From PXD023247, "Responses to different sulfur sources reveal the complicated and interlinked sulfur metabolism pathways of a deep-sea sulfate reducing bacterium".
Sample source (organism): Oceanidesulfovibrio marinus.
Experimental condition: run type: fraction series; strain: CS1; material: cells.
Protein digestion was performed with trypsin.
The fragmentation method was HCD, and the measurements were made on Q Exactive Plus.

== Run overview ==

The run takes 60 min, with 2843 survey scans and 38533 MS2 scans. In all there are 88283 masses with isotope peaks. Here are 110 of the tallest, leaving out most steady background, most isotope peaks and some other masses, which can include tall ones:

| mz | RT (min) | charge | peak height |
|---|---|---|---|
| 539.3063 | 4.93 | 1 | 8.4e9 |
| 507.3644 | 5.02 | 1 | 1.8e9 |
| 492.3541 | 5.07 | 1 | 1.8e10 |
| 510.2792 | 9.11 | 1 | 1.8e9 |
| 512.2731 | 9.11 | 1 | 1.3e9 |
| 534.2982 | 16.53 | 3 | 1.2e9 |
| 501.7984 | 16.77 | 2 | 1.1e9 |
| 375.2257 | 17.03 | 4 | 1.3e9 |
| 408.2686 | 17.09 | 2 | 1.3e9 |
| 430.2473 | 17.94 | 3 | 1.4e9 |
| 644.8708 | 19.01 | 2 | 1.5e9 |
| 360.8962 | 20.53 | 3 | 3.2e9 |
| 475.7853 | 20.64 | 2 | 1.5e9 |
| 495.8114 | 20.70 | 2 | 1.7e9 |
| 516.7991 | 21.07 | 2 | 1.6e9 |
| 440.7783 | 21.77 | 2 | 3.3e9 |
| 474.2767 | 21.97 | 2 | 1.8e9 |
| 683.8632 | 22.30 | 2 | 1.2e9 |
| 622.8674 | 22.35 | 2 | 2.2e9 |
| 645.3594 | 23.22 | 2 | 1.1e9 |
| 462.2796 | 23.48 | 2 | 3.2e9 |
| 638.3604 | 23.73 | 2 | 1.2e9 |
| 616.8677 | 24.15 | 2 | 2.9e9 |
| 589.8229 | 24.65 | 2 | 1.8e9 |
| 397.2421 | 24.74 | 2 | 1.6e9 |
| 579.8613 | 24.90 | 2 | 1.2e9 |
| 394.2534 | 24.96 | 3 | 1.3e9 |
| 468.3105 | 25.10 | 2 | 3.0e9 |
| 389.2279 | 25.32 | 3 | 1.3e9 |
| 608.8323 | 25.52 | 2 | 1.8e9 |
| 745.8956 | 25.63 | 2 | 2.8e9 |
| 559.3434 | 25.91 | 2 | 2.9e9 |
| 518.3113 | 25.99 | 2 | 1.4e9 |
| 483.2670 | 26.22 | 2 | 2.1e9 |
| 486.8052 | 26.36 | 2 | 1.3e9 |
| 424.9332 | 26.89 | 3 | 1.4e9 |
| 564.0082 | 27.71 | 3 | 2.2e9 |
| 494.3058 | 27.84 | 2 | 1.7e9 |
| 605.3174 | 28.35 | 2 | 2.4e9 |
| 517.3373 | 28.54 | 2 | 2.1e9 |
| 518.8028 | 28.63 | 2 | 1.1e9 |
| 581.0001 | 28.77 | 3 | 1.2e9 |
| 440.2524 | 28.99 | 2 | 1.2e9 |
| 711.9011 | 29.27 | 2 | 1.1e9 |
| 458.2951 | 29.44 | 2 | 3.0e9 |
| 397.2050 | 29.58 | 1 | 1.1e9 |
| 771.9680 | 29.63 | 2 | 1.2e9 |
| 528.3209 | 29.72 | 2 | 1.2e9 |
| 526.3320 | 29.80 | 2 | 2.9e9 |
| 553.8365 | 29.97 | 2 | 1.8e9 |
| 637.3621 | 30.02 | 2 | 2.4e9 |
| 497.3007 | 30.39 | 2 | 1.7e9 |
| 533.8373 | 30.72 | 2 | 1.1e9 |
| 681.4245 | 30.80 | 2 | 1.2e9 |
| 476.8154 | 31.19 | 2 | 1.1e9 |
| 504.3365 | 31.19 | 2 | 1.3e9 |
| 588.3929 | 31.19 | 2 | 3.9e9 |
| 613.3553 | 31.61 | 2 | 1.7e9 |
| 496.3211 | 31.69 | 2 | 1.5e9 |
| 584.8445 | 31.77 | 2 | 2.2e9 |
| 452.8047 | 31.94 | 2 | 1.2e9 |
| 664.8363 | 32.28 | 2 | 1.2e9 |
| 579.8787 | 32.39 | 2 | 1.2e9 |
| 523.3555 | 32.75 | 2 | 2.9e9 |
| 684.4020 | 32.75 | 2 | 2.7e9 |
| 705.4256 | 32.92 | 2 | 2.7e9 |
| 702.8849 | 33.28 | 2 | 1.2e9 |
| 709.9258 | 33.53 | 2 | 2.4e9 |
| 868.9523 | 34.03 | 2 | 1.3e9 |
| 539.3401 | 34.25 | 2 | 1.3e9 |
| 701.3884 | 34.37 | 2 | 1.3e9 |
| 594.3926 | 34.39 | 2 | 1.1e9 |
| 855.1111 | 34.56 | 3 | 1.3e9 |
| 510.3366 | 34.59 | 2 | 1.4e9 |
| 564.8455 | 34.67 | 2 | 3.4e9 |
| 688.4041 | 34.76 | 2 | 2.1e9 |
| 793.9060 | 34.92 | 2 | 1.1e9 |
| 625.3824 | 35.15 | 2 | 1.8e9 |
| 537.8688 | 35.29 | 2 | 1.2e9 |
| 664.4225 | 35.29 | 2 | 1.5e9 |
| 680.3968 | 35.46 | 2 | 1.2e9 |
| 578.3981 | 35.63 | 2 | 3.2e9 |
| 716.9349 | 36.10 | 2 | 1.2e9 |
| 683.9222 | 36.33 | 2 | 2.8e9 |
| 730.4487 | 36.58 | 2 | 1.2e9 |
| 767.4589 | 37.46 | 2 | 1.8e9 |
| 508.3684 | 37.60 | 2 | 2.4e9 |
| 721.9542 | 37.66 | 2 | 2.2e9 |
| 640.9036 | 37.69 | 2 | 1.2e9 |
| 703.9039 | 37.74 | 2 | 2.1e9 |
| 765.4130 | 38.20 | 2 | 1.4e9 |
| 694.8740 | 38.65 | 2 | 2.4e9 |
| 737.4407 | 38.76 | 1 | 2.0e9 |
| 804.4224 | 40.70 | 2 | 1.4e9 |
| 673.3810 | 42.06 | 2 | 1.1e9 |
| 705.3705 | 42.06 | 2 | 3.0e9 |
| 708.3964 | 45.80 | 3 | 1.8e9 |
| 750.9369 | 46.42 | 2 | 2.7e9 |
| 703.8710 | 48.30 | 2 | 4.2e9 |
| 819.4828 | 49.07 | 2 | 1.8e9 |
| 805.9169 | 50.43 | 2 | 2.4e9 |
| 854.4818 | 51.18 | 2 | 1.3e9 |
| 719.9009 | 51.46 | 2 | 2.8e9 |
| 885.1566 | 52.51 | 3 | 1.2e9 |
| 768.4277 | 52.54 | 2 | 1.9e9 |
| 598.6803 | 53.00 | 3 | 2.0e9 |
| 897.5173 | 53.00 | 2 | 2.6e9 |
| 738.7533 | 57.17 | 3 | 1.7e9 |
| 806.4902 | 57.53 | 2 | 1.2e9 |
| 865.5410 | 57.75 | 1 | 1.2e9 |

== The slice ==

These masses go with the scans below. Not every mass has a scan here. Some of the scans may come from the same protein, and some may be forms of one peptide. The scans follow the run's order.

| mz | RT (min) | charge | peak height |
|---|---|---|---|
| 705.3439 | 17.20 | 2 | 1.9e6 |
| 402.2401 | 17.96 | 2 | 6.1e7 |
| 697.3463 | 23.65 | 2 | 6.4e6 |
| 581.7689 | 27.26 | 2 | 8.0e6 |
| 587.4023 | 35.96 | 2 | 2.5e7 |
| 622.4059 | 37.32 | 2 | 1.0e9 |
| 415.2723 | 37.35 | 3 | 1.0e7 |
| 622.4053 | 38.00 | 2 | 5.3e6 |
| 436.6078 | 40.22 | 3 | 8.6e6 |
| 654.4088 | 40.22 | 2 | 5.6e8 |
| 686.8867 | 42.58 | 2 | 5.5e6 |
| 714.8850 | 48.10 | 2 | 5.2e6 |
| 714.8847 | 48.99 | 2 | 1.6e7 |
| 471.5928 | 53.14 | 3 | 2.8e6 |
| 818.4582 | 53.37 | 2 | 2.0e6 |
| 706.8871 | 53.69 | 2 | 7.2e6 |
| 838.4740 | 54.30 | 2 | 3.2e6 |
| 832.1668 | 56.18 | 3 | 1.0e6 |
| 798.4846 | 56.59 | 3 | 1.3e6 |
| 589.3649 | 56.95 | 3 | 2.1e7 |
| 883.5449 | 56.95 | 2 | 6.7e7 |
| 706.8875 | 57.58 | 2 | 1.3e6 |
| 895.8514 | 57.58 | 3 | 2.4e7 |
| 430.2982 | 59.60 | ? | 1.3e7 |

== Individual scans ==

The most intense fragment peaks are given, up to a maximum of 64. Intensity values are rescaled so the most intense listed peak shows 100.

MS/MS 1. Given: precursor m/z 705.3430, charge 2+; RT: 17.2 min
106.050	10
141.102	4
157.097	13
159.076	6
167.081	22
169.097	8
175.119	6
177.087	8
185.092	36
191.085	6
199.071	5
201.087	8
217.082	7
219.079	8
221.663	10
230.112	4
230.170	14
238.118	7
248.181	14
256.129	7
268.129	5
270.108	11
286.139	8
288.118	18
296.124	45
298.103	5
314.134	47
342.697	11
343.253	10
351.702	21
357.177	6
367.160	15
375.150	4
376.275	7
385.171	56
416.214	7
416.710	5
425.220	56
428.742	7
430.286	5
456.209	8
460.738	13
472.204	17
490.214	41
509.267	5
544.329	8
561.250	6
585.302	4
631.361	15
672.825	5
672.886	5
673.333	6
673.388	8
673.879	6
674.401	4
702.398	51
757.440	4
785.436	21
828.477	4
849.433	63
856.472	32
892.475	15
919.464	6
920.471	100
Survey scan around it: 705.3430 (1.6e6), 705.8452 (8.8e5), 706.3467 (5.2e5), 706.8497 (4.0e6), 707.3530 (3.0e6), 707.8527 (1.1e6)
Interpreted peaks: y1 = 106.050; y2 = 177.087; y5 = 490.214; y6 = 561.250; b1 = 343.253; b2 = 430.286; b3 = 544.329; b4 = 631.361; b5 = 702.398; b6 = 849.433; b7 = 920.471; y2-H2O = 159.076; y3-H2O = 288.118; y4-H2O = 375.150; y5-H2O = 472.204; b6-CH4SO = 785.436; b7-CH4SO = 856.472; a5 = 674.401; a7 = 892.475; internal APS-H2O = 238.118; internal APS = 256.129; internal PSE-H2O = 296.124; internal PSE = 314.134; internal APSE = 385.171; cleaved tag = 230.170
Likeliest peptide: [TMT6plex]-ISNSAM[Oxidation]APSEAS
Probability correct: 0.99
Not ruled out: none

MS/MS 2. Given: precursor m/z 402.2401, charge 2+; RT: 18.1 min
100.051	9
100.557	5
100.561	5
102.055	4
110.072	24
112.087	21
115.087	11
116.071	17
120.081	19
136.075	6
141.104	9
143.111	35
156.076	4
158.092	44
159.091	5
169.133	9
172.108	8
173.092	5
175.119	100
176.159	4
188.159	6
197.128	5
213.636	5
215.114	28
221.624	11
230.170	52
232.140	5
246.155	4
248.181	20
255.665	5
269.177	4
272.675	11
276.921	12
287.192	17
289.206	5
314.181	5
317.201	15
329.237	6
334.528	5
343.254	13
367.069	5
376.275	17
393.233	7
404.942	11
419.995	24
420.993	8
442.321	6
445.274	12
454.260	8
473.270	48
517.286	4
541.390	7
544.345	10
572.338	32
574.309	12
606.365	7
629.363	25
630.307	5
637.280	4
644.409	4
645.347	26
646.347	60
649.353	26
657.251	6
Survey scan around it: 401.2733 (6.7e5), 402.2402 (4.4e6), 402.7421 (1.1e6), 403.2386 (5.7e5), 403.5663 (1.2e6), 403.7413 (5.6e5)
Interpreted peaks: nothing assigned
Likeliest peptide: unidentified

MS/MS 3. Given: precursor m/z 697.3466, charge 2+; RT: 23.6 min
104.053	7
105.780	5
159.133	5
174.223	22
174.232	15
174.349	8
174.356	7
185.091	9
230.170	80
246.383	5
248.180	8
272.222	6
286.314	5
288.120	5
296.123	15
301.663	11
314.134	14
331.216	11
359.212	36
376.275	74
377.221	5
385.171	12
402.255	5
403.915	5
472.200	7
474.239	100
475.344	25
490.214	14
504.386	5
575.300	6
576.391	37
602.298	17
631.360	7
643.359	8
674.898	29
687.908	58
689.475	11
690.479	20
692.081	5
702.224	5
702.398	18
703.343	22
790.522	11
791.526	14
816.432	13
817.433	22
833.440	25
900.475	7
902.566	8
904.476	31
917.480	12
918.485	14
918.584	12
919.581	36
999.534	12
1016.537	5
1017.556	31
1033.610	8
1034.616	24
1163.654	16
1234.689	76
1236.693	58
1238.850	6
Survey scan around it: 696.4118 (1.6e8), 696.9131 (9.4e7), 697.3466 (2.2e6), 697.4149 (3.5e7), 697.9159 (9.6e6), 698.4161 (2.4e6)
Against scan 1, the neutral mass is about 15.99 Da lighter. The peaks in common include that scan's b4, b5 and y5. Shifted by that mass: that scan's b6 to 833.440, b7 to 904.476.
Interpreted peaks: y5 = 490.214; b4 = 631.360; b5 = 702.398; b6 = 833.440; b7 = 904.476; y3-H2O = 288.120; y5-H2O = 472.200; M immonium = 104.053; cleaved tag = 230.170
Likeliest peptide: [TMT6plex]-ISNSAMAPSEAS
Probability correct: 0.90
Not ruled out: none
Likely also present: [TMT6plex]-EDQTITVK[TMT6plex]/2 at m/z 696.41, with y1 = 376.275; b2 = 474.239; y2 = 475.344; y3 = 576.391; b3 = 602.298; y4 = 689.475; b4 = 703.343; y5 = 790.522; b5 = 816.432; b6 = 917.480; y6 = 918.584; y7 = 1033.610

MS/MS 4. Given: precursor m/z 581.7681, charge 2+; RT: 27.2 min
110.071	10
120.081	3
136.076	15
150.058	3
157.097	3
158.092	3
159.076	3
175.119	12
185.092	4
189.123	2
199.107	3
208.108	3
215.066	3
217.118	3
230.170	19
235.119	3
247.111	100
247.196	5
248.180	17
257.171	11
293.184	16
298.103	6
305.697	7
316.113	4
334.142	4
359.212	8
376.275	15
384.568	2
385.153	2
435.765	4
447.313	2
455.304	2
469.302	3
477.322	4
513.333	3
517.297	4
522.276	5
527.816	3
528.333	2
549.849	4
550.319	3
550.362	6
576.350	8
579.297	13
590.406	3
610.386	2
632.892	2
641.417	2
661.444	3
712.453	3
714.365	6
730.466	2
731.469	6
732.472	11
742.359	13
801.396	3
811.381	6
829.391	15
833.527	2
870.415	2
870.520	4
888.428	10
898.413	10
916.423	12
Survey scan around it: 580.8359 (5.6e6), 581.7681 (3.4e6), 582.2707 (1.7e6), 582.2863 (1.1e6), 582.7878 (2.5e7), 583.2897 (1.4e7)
Interpreted peaks: y1 = 150.058; y2 = 247.111; y3 = 334.142; b1 = 359.212; b2 = 522.276; b3 = 579.297; b4 = 742.359; b5 = 829.391; b6 = 916.423; b5-H2O = 811.381; b6-H2O = 898.413; a4 = 714.365; a5 = 801.396; a6 = 888.428; internal SP-CO = 157.097; internal SP = 185.092; Y immonium = 136.076; cleaved tag = 230.170
Likeliest peptide: [TMT6plex]-EYGYSSPM
Probability correct: 0.99
Not ruled out: none

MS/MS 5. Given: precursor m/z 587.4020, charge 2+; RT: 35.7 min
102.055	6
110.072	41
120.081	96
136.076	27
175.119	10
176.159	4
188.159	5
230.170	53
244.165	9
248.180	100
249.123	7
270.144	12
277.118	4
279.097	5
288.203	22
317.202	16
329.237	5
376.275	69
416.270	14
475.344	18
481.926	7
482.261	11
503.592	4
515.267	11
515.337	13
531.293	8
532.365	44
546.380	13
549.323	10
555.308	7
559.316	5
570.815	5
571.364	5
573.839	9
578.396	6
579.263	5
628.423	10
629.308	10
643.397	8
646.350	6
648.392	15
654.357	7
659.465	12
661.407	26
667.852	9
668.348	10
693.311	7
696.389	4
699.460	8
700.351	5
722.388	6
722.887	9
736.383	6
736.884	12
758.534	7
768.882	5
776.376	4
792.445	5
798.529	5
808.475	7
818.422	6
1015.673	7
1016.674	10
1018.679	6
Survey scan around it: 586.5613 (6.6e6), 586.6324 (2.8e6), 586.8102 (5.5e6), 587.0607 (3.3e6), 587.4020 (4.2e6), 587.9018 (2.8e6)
Interpreted peaks: y1 = 376.275; y2 = 475.344; y3 = 546.380; y4 = 659.465; y5 = 758.534; b1 = 317.202; b2 = 416.270; b3 = 515.337; b4 = 628.423; b5 = 699.460; b6 = 798.529; precursor-H2O^2 = 578.396; cleaved tag = 230.170
Likeliest peptide: [TMT6plex]-SVVLAVK[TMT6plex]
Probability correct: 0.99
Not ruled out: none
Likely also present: [TMT6plex]-VYGVYDDASGVDIR/3 at m/z 586.63, with y1 = 175.119; y2 = 288.203; b3 = 549.323; y5 = 559.316; y6 = 646.350; b4 = 648.392

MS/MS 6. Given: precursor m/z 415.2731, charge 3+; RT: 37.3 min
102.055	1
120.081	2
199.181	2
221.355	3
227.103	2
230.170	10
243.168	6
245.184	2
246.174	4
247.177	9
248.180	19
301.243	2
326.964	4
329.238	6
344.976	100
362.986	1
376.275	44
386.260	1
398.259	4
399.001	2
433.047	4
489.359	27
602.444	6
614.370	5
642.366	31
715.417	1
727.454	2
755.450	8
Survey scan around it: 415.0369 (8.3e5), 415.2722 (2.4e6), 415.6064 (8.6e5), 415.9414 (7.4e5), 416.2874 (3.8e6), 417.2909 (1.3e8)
Interpreted peaks: y1 = 376.275; y2 = 489.359; y2^2 = 245.184; y3 = 602.444; b1 = 329.238; b4 = 642.366; b5 = 755.450; b2-H2O = 398.259; a1 = 301.243; a4 = 614.370; a5 = 727.454; internal PE = 227.103; E immonium = 102.055; cleaved tag = 230.170
Likeliest peptide: [TMT6plex]-VSPELLK[TMT6plex]
Probability correct: 0.95
Not ruled out: none

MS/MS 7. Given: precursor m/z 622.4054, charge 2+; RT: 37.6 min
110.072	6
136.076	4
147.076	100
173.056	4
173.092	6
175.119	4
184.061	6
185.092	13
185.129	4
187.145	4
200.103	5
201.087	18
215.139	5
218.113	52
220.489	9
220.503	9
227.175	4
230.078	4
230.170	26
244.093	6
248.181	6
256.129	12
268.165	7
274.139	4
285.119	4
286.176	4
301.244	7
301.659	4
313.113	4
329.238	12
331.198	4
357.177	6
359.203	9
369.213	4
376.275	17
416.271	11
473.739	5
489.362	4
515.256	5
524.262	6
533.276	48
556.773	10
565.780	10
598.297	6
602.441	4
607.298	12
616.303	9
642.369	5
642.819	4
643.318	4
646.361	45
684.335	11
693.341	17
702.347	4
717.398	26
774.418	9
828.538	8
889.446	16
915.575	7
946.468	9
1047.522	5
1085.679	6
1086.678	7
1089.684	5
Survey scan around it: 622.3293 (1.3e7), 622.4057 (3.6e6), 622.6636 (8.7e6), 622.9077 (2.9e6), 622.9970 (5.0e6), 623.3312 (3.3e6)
Same neutral mass as scan 6, in a different charge state and at about the same time. Shared peaks include scan 6's b1, b4, y1, y2 and y3.
Interpreted peaks: y1 = 376.275; y2 = 489.362; y3 = 602.441; y5 = 828.538; y6 = 915.575; b1 = 329.238; b2 = 416.271; b4 = 642.369; a1 = 301.244; cleaved tag = 230.170
Likeliest peptide: [TMT6plex]-VSPELLK[TMT6plex]
Probability correct: 0.90
Not ruled out: none

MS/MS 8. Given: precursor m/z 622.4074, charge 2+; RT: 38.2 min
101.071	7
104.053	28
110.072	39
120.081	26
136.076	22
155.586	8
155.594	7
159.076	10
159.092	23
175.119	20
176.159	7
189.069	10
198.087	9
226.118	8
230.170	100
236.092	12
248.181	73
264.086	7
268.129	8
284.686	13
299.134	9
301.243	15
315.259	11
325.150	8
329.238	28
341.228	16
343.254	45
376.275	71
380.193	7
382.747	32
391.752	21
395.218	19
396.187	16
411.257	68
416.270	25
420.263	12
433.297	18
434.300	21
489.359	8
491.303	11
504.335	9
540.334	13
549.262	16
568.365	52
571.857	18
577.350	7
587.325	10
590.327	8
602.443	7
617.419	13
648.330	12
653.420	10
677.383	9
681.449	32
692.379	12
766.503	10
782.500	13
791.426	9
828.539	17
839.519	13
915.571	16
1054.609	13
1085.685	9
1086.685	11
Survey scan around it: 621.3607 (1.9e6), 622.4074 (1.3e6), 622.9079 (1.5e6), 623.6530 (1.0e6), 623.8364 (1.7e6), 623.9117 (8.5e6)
Same neutral mass as scan 6, at another charge. Shared peaks include scan 6's b1, y1, y2 and y3.
Interpreted peaks: y1 = 376.275; y2 = 489.359; y3 = 602.443; y5 = 828.539; y6 = 915.571; b1 = 329.238; b2 = 416.270; a1 = 301.243; cleaved tag = 230.170
Likeliest peptide: [TMT6plex]-VSPELLK[TMT6plex]
Probability correct: 0.98
Not ruled out: none

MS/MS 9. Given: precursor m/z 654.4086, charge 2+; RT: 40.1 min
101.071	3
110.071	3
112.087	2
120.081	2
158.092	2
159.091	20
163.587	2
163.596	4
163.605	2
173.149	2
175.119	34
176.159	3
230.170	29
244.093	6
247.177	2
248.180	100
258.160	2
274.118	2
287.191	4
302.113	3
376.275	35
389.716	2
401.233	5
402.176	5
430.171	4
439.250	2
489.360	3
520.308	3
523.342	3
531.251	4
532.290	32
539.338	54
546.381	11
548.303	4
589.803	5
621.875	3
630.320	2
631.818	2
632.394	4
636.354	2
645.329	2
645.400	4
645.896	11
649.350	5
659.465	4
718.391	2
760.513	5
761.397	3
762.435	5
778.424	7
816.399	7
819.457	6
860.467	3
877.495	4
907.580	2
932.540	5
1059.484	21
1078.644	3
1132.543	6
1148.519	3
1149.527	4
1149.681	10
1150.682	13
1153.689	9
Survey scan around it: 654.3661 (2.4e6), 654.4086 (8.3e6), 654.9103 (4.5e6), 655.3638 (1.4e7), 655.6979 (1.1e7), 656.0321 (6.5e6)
Interpreted peaks: y1 = 376.275; y2 = 489.360; y3 = 546.381; y4 = 659.465; y5 = 760.513; y6 = 907.580; b1 = 287.191; b2 = 401.233; b3 = 548.303; b4 = 649.350; b5 = 762.435; b6 = 819.457; b7 = 932.540; a3 = 520.308; precursor-H2O^2 = 645.400; precursor-NH3^2 = 645.896; F immonium = 120.081; cleaved tag = 230.170
Likeliest peptide: [TMT6plex]-GNFTLGIK[TMT6plex]
Probability correct: 0.99
Not ruled out: none

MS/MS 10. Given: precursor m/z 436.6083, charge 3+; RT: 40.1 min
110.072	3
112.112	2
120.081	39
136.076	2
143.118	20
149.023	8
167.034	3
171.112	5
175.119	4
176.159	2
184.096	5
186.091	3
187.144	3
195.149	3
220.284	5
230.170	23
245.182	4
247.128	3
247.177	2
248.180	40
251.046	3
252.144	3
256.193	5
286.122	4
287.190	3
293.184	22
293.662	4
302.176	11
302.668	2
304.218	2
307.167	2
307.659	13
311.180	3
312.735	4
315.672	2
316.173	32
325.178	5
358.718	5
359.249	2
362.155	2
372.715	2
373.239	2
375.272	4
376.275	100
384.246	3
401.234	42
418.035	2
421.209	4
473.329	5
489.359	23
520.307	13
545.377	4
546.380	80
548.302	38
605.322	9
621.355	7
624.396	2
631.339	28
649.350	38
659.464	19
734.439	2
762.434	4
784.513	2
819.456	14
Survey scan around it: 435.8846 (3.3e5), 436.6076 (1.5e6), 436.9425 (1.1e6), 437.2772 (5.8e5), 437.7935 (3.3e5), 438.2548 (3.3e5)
The same neutral mass as scan 9, in a different charge state and at about the same time. Shared peaks include scan 9's b3, b4, b5, b6, y1, y2, y3 and y4.
Interpreted peaks: y1 = 376.275; y2 = 489.359; y2^2 = 245.182; y3 = 546.380; y4 = 659.464; b1 = 287.190; b2 = 401.234; b3 = 548.302; b4 = 649.350; b5 = 762.434; b6 = 819.456; y1-NH3 = 359.249; b4-H2O = 631.339; a2 = 373.239; a3 = 520.307; a4 = 621.355; a5 = 734.439; internal LG-CO = 143.118; internal LG = 171.112; F immonium = 120.081; cleaved tag = 230.170
Likeliest peptide: [TMT6plex]-GNFTLGIK[TMT6plex]
Probability correct: 0.99
Not ruled out: none

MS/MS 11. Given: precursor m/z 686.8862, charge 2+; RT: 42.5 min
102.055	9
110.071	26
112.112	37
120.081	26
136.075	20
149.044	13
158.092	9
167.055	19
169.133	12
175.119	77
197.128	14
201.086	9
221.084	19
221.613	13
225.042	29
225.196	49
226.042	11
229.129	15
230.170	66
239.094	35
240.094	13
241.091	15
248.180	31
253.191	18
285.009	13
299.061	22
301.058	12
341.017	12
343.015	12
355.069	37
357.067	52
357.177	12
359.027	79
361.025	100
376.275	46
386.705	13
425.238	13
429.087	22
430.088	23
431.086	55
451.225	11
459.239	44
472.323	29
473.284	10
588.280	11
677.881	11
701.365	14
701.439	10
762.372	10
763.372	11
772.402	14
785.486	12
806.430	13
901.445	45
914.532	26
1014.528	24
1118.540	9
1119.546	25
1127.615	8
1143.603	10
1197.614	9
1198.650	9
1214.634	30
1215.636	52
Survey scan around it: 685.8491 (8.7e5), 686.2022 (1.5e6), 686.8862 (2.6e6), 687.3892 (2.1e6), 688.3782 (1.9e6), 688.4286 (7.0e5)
Interpreted peaks: y1 = 175.119; y4 = 472.323; y7 = 785.486; y8 = 914.532; b3 = 459.239; b4 = 588.280; b5 = 701.365; b6 = 772.402; b7 = 901.445; b8 = 1014.528; b9 = 1127.615; b10 = 1198.650; y1-NH3 = 158.092; y2-NH3 = 229.129; precursor-H2O^2 = 677.881; E immonium = 102.055; cleaved tag = 230.170
Likeliest peptide: [TMT6plex]-GGDELAELIAR
Probability correct: 0.99
Not ruled out: none

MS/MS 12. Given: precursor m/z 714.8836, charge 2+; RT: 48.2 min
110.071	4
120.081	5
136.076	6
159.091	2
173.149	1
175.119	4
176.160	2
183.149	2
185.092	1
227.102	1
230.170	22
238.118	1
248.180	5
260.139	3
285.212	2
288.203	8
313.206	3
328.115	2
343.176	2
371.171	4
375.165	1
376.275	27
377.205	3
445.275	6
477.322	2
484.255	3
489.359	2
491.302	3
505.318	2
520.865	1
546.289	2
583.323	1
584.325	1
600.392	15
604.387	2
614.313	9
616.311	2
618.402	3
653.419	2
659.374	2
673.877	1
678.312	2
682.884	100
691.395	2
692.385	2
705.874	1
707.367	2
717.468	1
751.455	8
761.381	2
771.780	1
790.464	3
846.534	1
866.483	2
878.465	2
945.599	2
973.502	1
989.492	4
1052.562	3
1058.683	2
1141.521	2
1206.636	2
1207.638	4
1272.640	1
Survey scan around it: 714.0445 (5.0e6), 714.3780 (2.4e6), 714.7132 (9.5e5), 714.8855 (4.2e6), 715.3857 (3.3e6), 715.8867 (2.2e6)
Interpreted peaks: y1 = 376.275; y2 = 491.302; y3 = 604.387; y4 = 751.455; y5 = 866.483; y6 = 1052.562; b1 = 377.205; b3 = 678.312; b3-CH4SO = 614.313; b4-CH4SO = 761.381; b6-CH4SO = 989.492; precursor-CH4SO^2 = 682.884; precursor-H2O^2 = 705.874; F immonium = 120.081; W immonium = 159.091; cleaved tag = 230.170
Likeliest peptide: [TMT6plex]-M[Oxidation]WDFLDK[TMT6plex]
Probability correct: 0.99
Not ruled out: none

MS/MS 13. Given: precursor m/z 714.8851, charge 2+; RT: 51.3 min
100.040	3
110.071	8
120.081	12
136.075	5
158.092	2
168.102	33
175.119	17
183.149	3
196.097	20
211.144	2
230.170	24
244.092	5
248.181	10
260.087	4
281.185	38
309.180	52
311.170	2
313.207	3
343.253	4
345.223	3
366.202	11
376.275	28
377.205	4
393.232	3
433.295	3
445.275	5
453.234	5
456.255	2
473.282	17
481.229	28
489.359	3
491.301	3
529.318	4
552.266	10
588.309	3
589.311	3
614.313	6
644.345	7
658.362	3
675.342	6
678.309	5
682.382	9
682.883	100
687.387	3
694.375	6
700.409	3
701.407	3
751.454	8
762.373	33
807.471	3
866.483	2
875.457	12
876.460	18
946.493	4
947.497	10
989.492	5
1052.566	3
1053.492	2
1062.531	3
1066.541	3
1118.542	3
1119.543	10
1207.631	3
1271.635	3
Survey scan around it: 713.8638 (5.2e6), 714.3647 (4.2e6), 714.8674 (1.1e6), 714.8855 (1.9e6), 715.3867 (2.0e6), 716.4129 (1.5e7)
The same precursor as scan 12, but 3 min later. Recurring here: that scan's b1, b3, y1, y2, y4, y5 and y6.
Interpreted peaks: y1 = 376.275; y2 = 491.301; y4 = 751.454; y5 = 866.483; y6 = 1052.566; b1 = 377.205; b3 = 678.309; b6 = 1053.492; b3-CH4SO = 614.313; b6-CH4SO = 989.492; precursor-CH4SO^2 = 682.883; F immonium = 120.081; cleaved tag = 230.170
Likeliest peptide: [TMT6plex]-M[Oxidation]WDFLDK[TMT6plex]
Probability correct: 0.90
Not ruled out: none

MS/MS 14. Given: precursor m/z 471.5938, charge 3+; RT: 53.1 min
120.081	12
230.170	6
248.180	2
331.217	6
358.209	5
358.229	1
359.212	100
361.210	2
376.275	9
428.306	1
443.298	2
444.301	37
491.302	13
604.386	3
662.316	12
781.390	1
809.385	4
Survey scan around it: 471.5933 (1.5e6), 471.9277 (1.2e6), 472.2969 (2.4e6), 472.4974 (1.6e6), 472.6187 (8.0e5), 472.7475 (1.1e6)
Compared with scan 12, this peptide measures about 15.99 Da lighter. The peaks in common include that scan's y1, y2 and y3. Shifted by that mass: that scan's b1 to 361.210, b3 to 662.316.
Interpreted peaks: y1 = 376.275; y2 = 491.302; y3 = 604.386; b1 = 361.210; b3 = 662.316; b4 = 809.385; a4 = 781.390; F immonium = 120.081; cleaved tag = 230.170
Likeliest peptide: [TMT6plex]-MWDFLDK[TMT6plex]
Probability correct: 0.99
Not ruled out: none

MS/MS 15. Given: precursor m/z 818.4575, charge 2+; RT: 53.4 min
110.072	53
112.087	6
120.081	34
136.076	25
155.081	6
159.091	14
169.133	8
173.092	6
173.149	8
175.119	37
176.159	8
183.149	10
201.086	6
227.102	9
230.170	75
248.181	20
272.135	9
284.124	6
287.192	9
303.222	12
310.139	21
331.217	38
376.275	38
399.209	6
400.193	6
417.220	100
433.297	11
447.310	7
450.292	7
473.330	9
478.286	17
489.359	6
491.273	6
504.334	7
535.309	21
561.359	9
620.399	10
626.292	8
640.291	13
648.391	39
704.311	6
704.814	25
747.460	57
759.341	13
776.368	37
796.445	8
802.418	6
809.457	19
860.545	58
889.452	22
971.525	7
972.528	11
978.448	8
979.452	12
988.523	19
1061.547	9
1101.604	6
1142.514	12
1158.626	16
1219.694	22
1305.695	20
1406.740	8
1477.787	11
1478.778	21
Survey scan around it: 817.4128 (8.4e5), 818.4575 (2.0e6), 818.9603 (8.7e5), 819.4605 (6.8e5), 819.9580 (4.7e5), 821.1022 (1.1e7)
Interpreted peaks: y1 = 175.119; y3 = 417.220; y6 = 776.368; y7 = 889.452; y8 = 988.523; y9 = 1101.604; y10 = 1158.626; y11 = 1305.695; b1 = 331.217; b2 = 478.286; b3 = 535.309; b4 = 648.391; b5 = 747.460; b6 = 860.545; b9 = 1219.694; y2-NH3 = 272.135; y3-H2O = 399.209; y3-NH3 = 400.193; y6-NH3 = 759.341; a1 = 303.222; a2 = 450.292; a4 = 620.399; precursor-H2O^2 = 809.457; R-NH3 immonium = 112.087; F immonium = 120.081; cleaved tag = 230.170
Likeliest peptide: [TMT6plex]-TFGLVLPFDQNR
Probability correct: 0.99
Not ruled out: none

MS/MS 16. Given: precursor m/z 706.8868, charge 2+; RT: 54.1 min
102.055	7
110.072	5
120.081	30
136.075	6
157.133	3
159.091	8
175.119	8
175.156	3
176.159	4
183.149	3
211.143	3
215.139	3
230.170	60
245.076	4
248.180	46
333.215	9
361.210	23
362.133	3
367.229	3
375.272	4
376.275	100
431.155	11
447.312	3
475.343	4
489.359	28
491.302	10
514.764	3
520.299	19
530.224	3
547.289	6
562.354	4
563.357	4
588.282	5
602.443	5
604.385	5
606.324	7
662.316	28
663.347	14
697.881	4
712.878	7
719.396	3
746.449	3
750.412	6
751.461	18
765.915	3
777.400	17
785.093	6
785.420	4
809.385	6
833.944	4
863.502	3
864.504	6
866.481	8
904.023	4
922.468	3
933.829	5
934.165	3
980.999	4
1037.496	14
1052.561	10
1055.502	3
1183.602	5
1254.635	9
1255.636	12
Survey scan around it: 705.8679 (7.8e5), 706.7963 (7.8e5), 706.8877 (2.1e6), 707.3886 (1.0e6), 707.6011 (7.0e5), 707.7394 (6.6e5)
Same neutral mass as scan 14, at another charge. The peaks in common include that scan's b1, b3, b4, y1, y2 and y3.
Interpreted peaks: y1 = 376.275; y2 = 491.302; y3 = 604.385; y4 = 751.461; y5 = 866.481; y6 = 1052.561; b1 = 361.210; b2 = 547.289; b3 = 662.316; b4 = 809.385; b5 = 922.468; b6 = 1037.496; y4-H2O^2 = 367.229; a1 = 333.215; precursor-H2O^2 = 697.881; F immonium = 120.081; W immonium = 159.091; cleaved tag = 230.170
Likeliest peptide: [TMT6plex]-MWDFLDK[TMT6plex]
Probability correct: 0.99
Not ruled out: none

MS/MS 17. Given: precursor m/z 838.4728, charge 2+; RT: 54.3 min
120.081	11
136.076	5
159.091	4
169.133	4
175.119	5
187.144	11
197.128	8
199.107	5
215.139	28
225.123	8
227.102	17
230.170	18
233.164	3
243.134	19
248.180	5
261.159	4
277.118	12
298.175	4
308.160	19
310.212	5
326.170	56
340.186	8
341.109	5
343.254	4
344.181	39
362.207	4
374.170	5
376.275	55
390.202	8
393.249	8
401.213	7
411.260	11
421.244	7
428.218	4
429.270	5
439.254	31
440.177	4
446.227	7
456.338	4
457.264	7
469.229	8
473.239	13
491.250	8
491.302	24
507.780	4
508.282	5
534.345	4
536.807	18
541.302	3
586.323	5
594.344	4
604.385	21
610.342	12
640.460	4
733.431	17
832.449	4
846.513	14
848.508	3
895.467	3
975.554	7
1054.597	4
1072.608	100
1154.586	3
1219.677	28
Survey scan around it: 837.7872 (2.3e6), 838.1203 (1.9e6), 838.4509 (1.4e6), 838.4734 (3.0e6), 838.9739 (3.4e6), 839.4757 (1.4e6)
Interpreted peaks: y1 = 376.275; y2 = 491.302; y3 = 604.385; y4 = 733.431; y5 = 846.513; y6 = 975.554; y7 = 1072.608; y7^2 = 536.807; y8 = 1219.677; y8^2 = 610.342; b2 = 243.134; b3 = 344.181; b4 = 457.264; y7-H2O = 1054.597; b2-H2O = 225.123; b3-H2O = 326.170; b4-H2O = 439.254; b5-H2O = 586.323; a2 = 215.139; a4 = 429.270; internal PE-CO = 199.107; internal PE = 227.102; internal IF-CO = 233.164; internal IF = 261.159; internal PEL = 340.186; internal TIF = 362.207; internal FPE = 374.170; internal PELE = 469.229; F immonium = 120.081; cleaved tag = 230.170
Likeliest peptide: ELTIFPELEIDK[TMT6plex]
Probability correct: 0.99
Not ruled out: none

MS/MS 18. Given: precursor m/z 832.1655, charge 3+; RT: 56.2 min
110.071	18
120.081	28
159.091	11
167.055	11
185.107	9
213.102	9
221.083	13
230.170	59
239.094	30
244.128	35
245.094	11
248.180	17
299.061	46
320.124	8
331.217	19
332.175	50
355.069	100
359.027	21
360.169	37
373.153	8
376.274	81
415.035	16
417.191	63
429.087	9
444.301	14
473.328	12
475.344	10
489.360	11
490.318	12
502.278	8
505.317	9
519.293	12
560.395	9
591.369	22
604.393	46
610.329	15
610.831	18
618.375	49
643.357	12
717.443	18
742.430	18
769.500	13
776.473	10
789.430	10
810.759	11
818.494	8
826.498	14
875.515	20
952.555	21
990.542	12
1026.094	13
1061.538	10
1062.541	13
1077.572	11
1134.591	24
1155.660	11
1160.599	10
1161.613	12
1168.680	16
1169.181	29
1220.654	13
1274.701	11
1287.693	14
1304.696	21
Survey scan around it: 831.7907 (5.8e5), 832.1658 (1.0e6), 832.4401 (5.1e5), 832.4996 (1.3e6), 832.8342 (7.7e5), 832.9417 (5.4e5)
Interpreted peaks: y1 = 376.274; y2 = 475.344; y6^2 = 604.393; y12^2 = 952.555; y13^2 = 1026.094; b1 = 331.217; b2 = 444.301; b3 = 591.369; b9 = 1287.693; F immonium = 120.081; cleaved tag = 230.170
Likeliest peptide: [TMT6plex]-TIFPELEIDK[TMT6plex]VEFVK[TMT6plex]
Probability correct: 0.65
Not ruled out: none

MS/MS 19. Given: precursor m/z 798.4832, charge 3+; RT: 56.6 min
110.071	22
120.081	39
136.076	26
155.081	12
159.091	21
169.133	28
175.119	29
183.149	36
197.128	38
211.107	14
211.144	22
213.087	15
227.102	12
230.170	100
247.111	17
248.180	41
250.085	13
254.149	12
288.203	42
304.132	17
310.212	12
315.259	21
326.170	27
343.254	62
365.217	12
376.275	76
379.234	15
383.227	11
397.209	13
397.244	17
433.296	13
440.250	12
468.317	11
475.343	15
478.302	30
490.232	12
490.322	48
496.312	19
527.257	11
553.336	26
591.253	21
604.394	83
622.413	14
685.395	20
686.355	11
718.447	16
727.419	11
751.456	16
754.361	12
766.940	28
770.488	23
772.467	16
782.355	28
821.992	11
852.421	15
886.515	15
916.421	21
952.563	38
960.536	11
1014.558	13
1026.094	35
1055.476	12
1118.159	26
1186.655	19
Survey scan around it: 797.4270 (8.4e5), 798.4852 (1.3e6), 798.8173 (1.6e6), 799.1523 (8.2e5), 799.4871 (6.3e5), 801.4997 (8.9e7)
Interpreted peaks: y1 = 376.275; y2 = 475.343; y3 = 622.413; y4 = 751.456; y6^2 = 604.394; y8^2 = 718.447; y12^2 = 952.563; y13^2 = 1026.094; b1 = 343.254; b2 = 490.322; b8 = 1186.655; b9^2 = 772.467; b10^2 = 821.992; b11^2 = 886.515; a1 = 315.259; F immonium = 120.081; cleaved tag = 230.170
Likeliest peptide: [TMT6plex]-IFPELEIDK[TMT6plex]VEFVK[TMT6plex]
Probability correct: 0.99
Not ruled out: none

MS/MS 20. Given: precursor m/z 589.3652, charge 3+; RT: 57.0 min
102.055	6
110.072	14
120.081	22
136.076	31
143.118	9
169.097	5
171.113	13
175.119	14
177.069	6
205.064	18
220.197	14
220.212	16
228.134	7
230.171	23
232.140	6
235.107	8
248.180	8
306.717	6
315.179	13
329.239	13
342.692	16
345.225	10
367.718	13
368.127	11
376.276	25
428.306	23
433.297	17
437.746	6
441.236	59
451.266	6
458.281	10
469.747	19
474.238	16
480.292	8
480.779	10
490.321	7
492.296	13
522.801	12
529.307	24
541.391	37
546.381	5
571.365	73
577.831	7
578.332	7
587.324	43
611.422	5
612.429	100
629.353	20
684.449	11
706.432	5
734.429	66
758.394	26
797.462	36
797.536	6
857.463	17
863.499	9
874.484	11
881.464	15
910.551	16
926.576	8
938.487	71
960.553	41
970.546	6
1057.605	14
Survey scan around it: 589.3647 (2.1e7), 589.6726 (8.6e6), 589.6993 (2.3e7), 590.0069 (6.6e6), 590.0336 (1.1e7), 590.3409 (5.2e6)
Interpreted peaks: y1 = 175.119; y3 = 451.266; y7 = 863.499; y8 = 960.553; y8^2 = 480.779; y9 = 1057.605; y9^2 = 529.307; y10^2 = 577.831; b1 = 329.239; b2 = 428.306; b3 = 541.391; b4 = 612.429; E immonium = 102.055; Y immonium = 136.076; cleaved tag = 230.171; y10^2+i = 578.332
Likeliest peptide: [TMT6plex]-VVIAPPPGLLELYR
Probability correct: 0.99
Not ruled out: none

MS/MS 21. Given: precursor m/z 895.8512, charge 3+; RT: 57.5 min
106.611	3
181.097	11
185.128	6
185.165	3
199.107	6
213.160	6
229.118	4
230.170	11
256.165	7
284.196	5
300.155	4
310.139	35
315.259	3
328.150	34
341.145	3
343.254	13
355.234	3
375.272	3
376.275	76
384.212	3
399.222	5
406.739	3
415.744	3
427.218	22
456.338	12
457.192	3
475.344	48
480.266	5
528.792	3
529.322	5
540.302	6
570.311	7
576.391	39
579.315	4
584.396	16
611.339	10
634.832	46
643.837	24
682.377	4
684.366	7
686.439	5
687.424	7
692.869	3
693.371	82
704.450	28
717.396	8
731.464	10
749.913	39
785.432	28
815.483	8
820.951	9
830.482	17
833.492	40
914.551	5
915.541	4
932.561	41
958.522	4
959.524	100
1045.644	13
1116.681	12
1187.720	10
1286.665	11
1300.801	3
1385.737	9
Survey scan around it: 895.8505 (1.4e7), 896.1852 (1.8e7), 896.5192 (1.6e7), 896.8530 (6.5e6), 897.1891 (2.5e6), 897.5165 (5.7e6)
Interpreted peaks: y1 = 376.275; y2 = 475.344; y3 = 576.391; y4 = 704.450; y5 = 833.492; y6 = 932.561; y7 = 1045.644; y8 = 1116.681; y9 = 1187.720; y10 = 1300.801; y13^2 = 815.483; b3 = 529.322; b5 = 717.396; b6 = 830.482; b7 = 959.524; b10 = 1286.665; b11 = 1385.737; y4-H2O = 686.439; y4-NH3 = 687.424; y6-H2O = 914.551; y6-NH3 = 915.541; internal PT-H2O = 181.097; internal IA = 185.128; internal VI-CO = 185.165; internal PT = 199.107; internal VI = 213.160; internal IN[Deamidated] = 229.118; internal IAA = 256.165; internal VIA = 284.196; internal EPT-H2O = 310.139; internal EPT = 328.150; internal VIAA = 355.234; internal PTEV = 427.218; internal EPTE = 457.192; internal PTEVI = 540.302; internal PTEVIA = 611.339; cleaved tag = 230.170
Likeliest peptide: [TMT6plex]-AIN[Deamidated]STLEPTEVIAAIVEQTVK[TMT6plex]
Probability correct: 0.95
Not ruled out: none

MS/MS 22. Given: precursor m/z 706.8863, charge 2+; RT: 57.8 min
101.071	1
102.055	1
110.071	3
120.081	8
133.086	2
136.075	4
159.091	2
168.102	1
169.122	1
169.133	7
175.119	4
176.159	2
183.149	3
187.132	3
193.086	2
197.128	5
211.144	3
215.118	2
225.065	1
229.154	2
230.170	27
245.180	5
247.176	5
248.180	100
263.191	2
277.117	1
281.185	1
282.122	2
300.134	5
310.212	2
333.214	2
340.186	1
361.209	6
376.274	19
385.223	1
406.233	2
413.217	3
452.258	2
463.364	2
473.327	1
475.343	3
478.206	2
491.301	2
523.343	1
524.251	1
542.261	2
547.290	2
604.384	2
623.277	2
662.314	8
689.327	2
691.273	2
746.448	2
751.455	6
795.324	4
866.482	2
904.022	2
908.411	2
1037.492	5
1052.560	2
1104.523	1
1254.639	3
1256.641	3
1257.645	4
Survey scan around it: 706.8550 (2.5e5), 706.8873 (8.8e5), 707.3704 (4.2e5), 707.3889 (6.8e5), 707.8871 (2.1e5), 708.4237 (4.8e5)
The same precursor as scan 16, but 4 min later. Recurring here: that scan's b3, b6, y1, y2, y3, y4, y5 and y6.
Interpreted peaks: y1 = 376.274; y2 = 491.301; y3 = 604.384; y4 = 751.455; y5 = 866.482; y6 = 1052.560; b1 = 361.209; b2 = 547.290; b3 = 662.314; b6 = 1037.492; a1 = 333.214; F immonium = 120.081; W immonium = 159.091; cleaved tag = 230.170
Likeliest peptide: [TMT6plex]-MWDFLDK[TMT6plex]
Probability correct: 0.99
Not ruled out: none

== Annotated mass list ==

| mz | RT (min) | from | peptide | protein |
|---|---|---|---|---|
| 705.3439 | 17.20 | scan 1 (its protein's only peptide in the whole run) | [TMT6plex]-ISNSAM[Oxidation]APSEAS | Bifunctional oligoribonuclease/PAP phosphatase NrnA (A0ABX6NLN2) (rests on one peptide) |
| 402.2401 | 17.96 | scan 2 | unknown | - |
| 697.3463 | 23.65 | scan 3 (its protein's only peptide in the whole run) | [TMT6plex]-ISNSAMAPSEAS | Bifunctional oligoribonuclease/PAP phosphatase NrnA (A0ABX6NLN2) (rests on one peptide) |
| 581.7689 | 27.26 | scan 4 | [TMT6plex]-EYGYSSPM | rplE |
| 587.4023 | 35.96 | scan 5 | [TMT6plex]-SVVLAVK[TMT6plex] | GAF domain-containing protein (A0A6P1ZK94) |
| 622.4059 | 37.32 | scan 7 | [TMT6plex]-VSPELLK[TMT6plex] | rplE |
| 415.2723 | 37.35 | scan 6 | [TMT6plex]-VSPELLK[TMT6plex] | rplE |
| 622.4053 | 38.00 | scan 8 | [TMT6plex]-VSPELLK[TMT6plex] | rplE |
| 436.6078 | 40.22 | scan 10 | [TMT6plex]-GNFTLGIK[TMT6plex] | rplE |
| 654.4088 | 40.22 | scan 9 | [TMT6plex]-GNFTLGIK[TMT6plex] | rplE |
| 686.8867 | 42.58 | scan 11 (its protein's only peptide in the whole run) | [TMT6plex]-GGDELAELIAR | prsK (rests on one peptide) |
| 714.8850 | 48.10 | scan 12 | [TMT6plex]-M[Oxidation]WDFLDK[TMT6plex] | rplE |
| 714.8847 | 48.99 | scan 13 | [TMT6plex]-M[Oxidation]WDFLDK[TMT6plex] | rplE |
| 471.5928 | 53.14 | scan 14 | [TMT6plex]-MWDFLDK[TMT6plex] | rplE |
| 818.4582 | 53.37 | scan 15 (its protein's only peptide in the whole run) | [TMT6plex]-TFGLVLPFDQNR | Glycosyl transferase family 28 C-terminal domain-containing protein (A0A6P1ZHE2) (rests on one peptide) |
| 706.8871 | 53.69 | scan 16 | [TMT6plex]-MWDFLDK[TMT6plex] | rplE |
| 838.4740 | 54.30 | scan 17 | ELTIFPELEIDK[TMT6plex] | rplE |
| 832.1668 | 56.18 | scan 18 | [TMT6plex]-TIFPELEIDK[TMT6plex]VEFVK[TMT6plex] (uncertain) | rplE, if the peptide is right |
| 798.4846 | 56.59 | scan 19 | [TMT6plex]-IFPELEIDK[TMT6plex]VEFVK[TMT6plex] | rplE |
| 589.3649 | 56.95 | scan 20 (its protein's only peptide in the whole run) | [TMT6plex]-VVIAPPPGLLELYR | rimM (rests on one peptide) |
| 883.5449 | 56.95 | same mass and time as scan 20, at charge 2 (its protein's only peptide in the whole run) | [TMT6plex]-VVIAPPPGLLELYR | rimM (rests on one peptide) |
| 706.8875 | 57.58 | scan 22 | [TMT6plex]-MWDFLDK[TMT6plex] | rplE |
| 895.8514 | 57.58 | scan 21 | [TMT6plex]-AIN[Deamidated]STLEPTEVIAAIVEQTVK[TMT6plex] | GAF domain-containing protein (A0A6P1ZK94) |
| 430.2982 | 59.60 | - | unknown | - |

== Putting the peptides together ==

- Scans 4, 6, 7, 8, 9, 10, 12, 13, 14, 16, 17, 19 and 22: 6 peptides of Large ribosomal subunit protein uL5 (rplE, A0A6P1ZE47). These scans cover residues 12-26, 96-102 and 126-150 of its 179 residues. Scan 18 may belong here too.
- Scans 5 and 21: 2 peptides of GAF domain-containing protein (DQK91_11215, A0A6P1ZK94). These scans cover residues 10-37 of its 186 residues.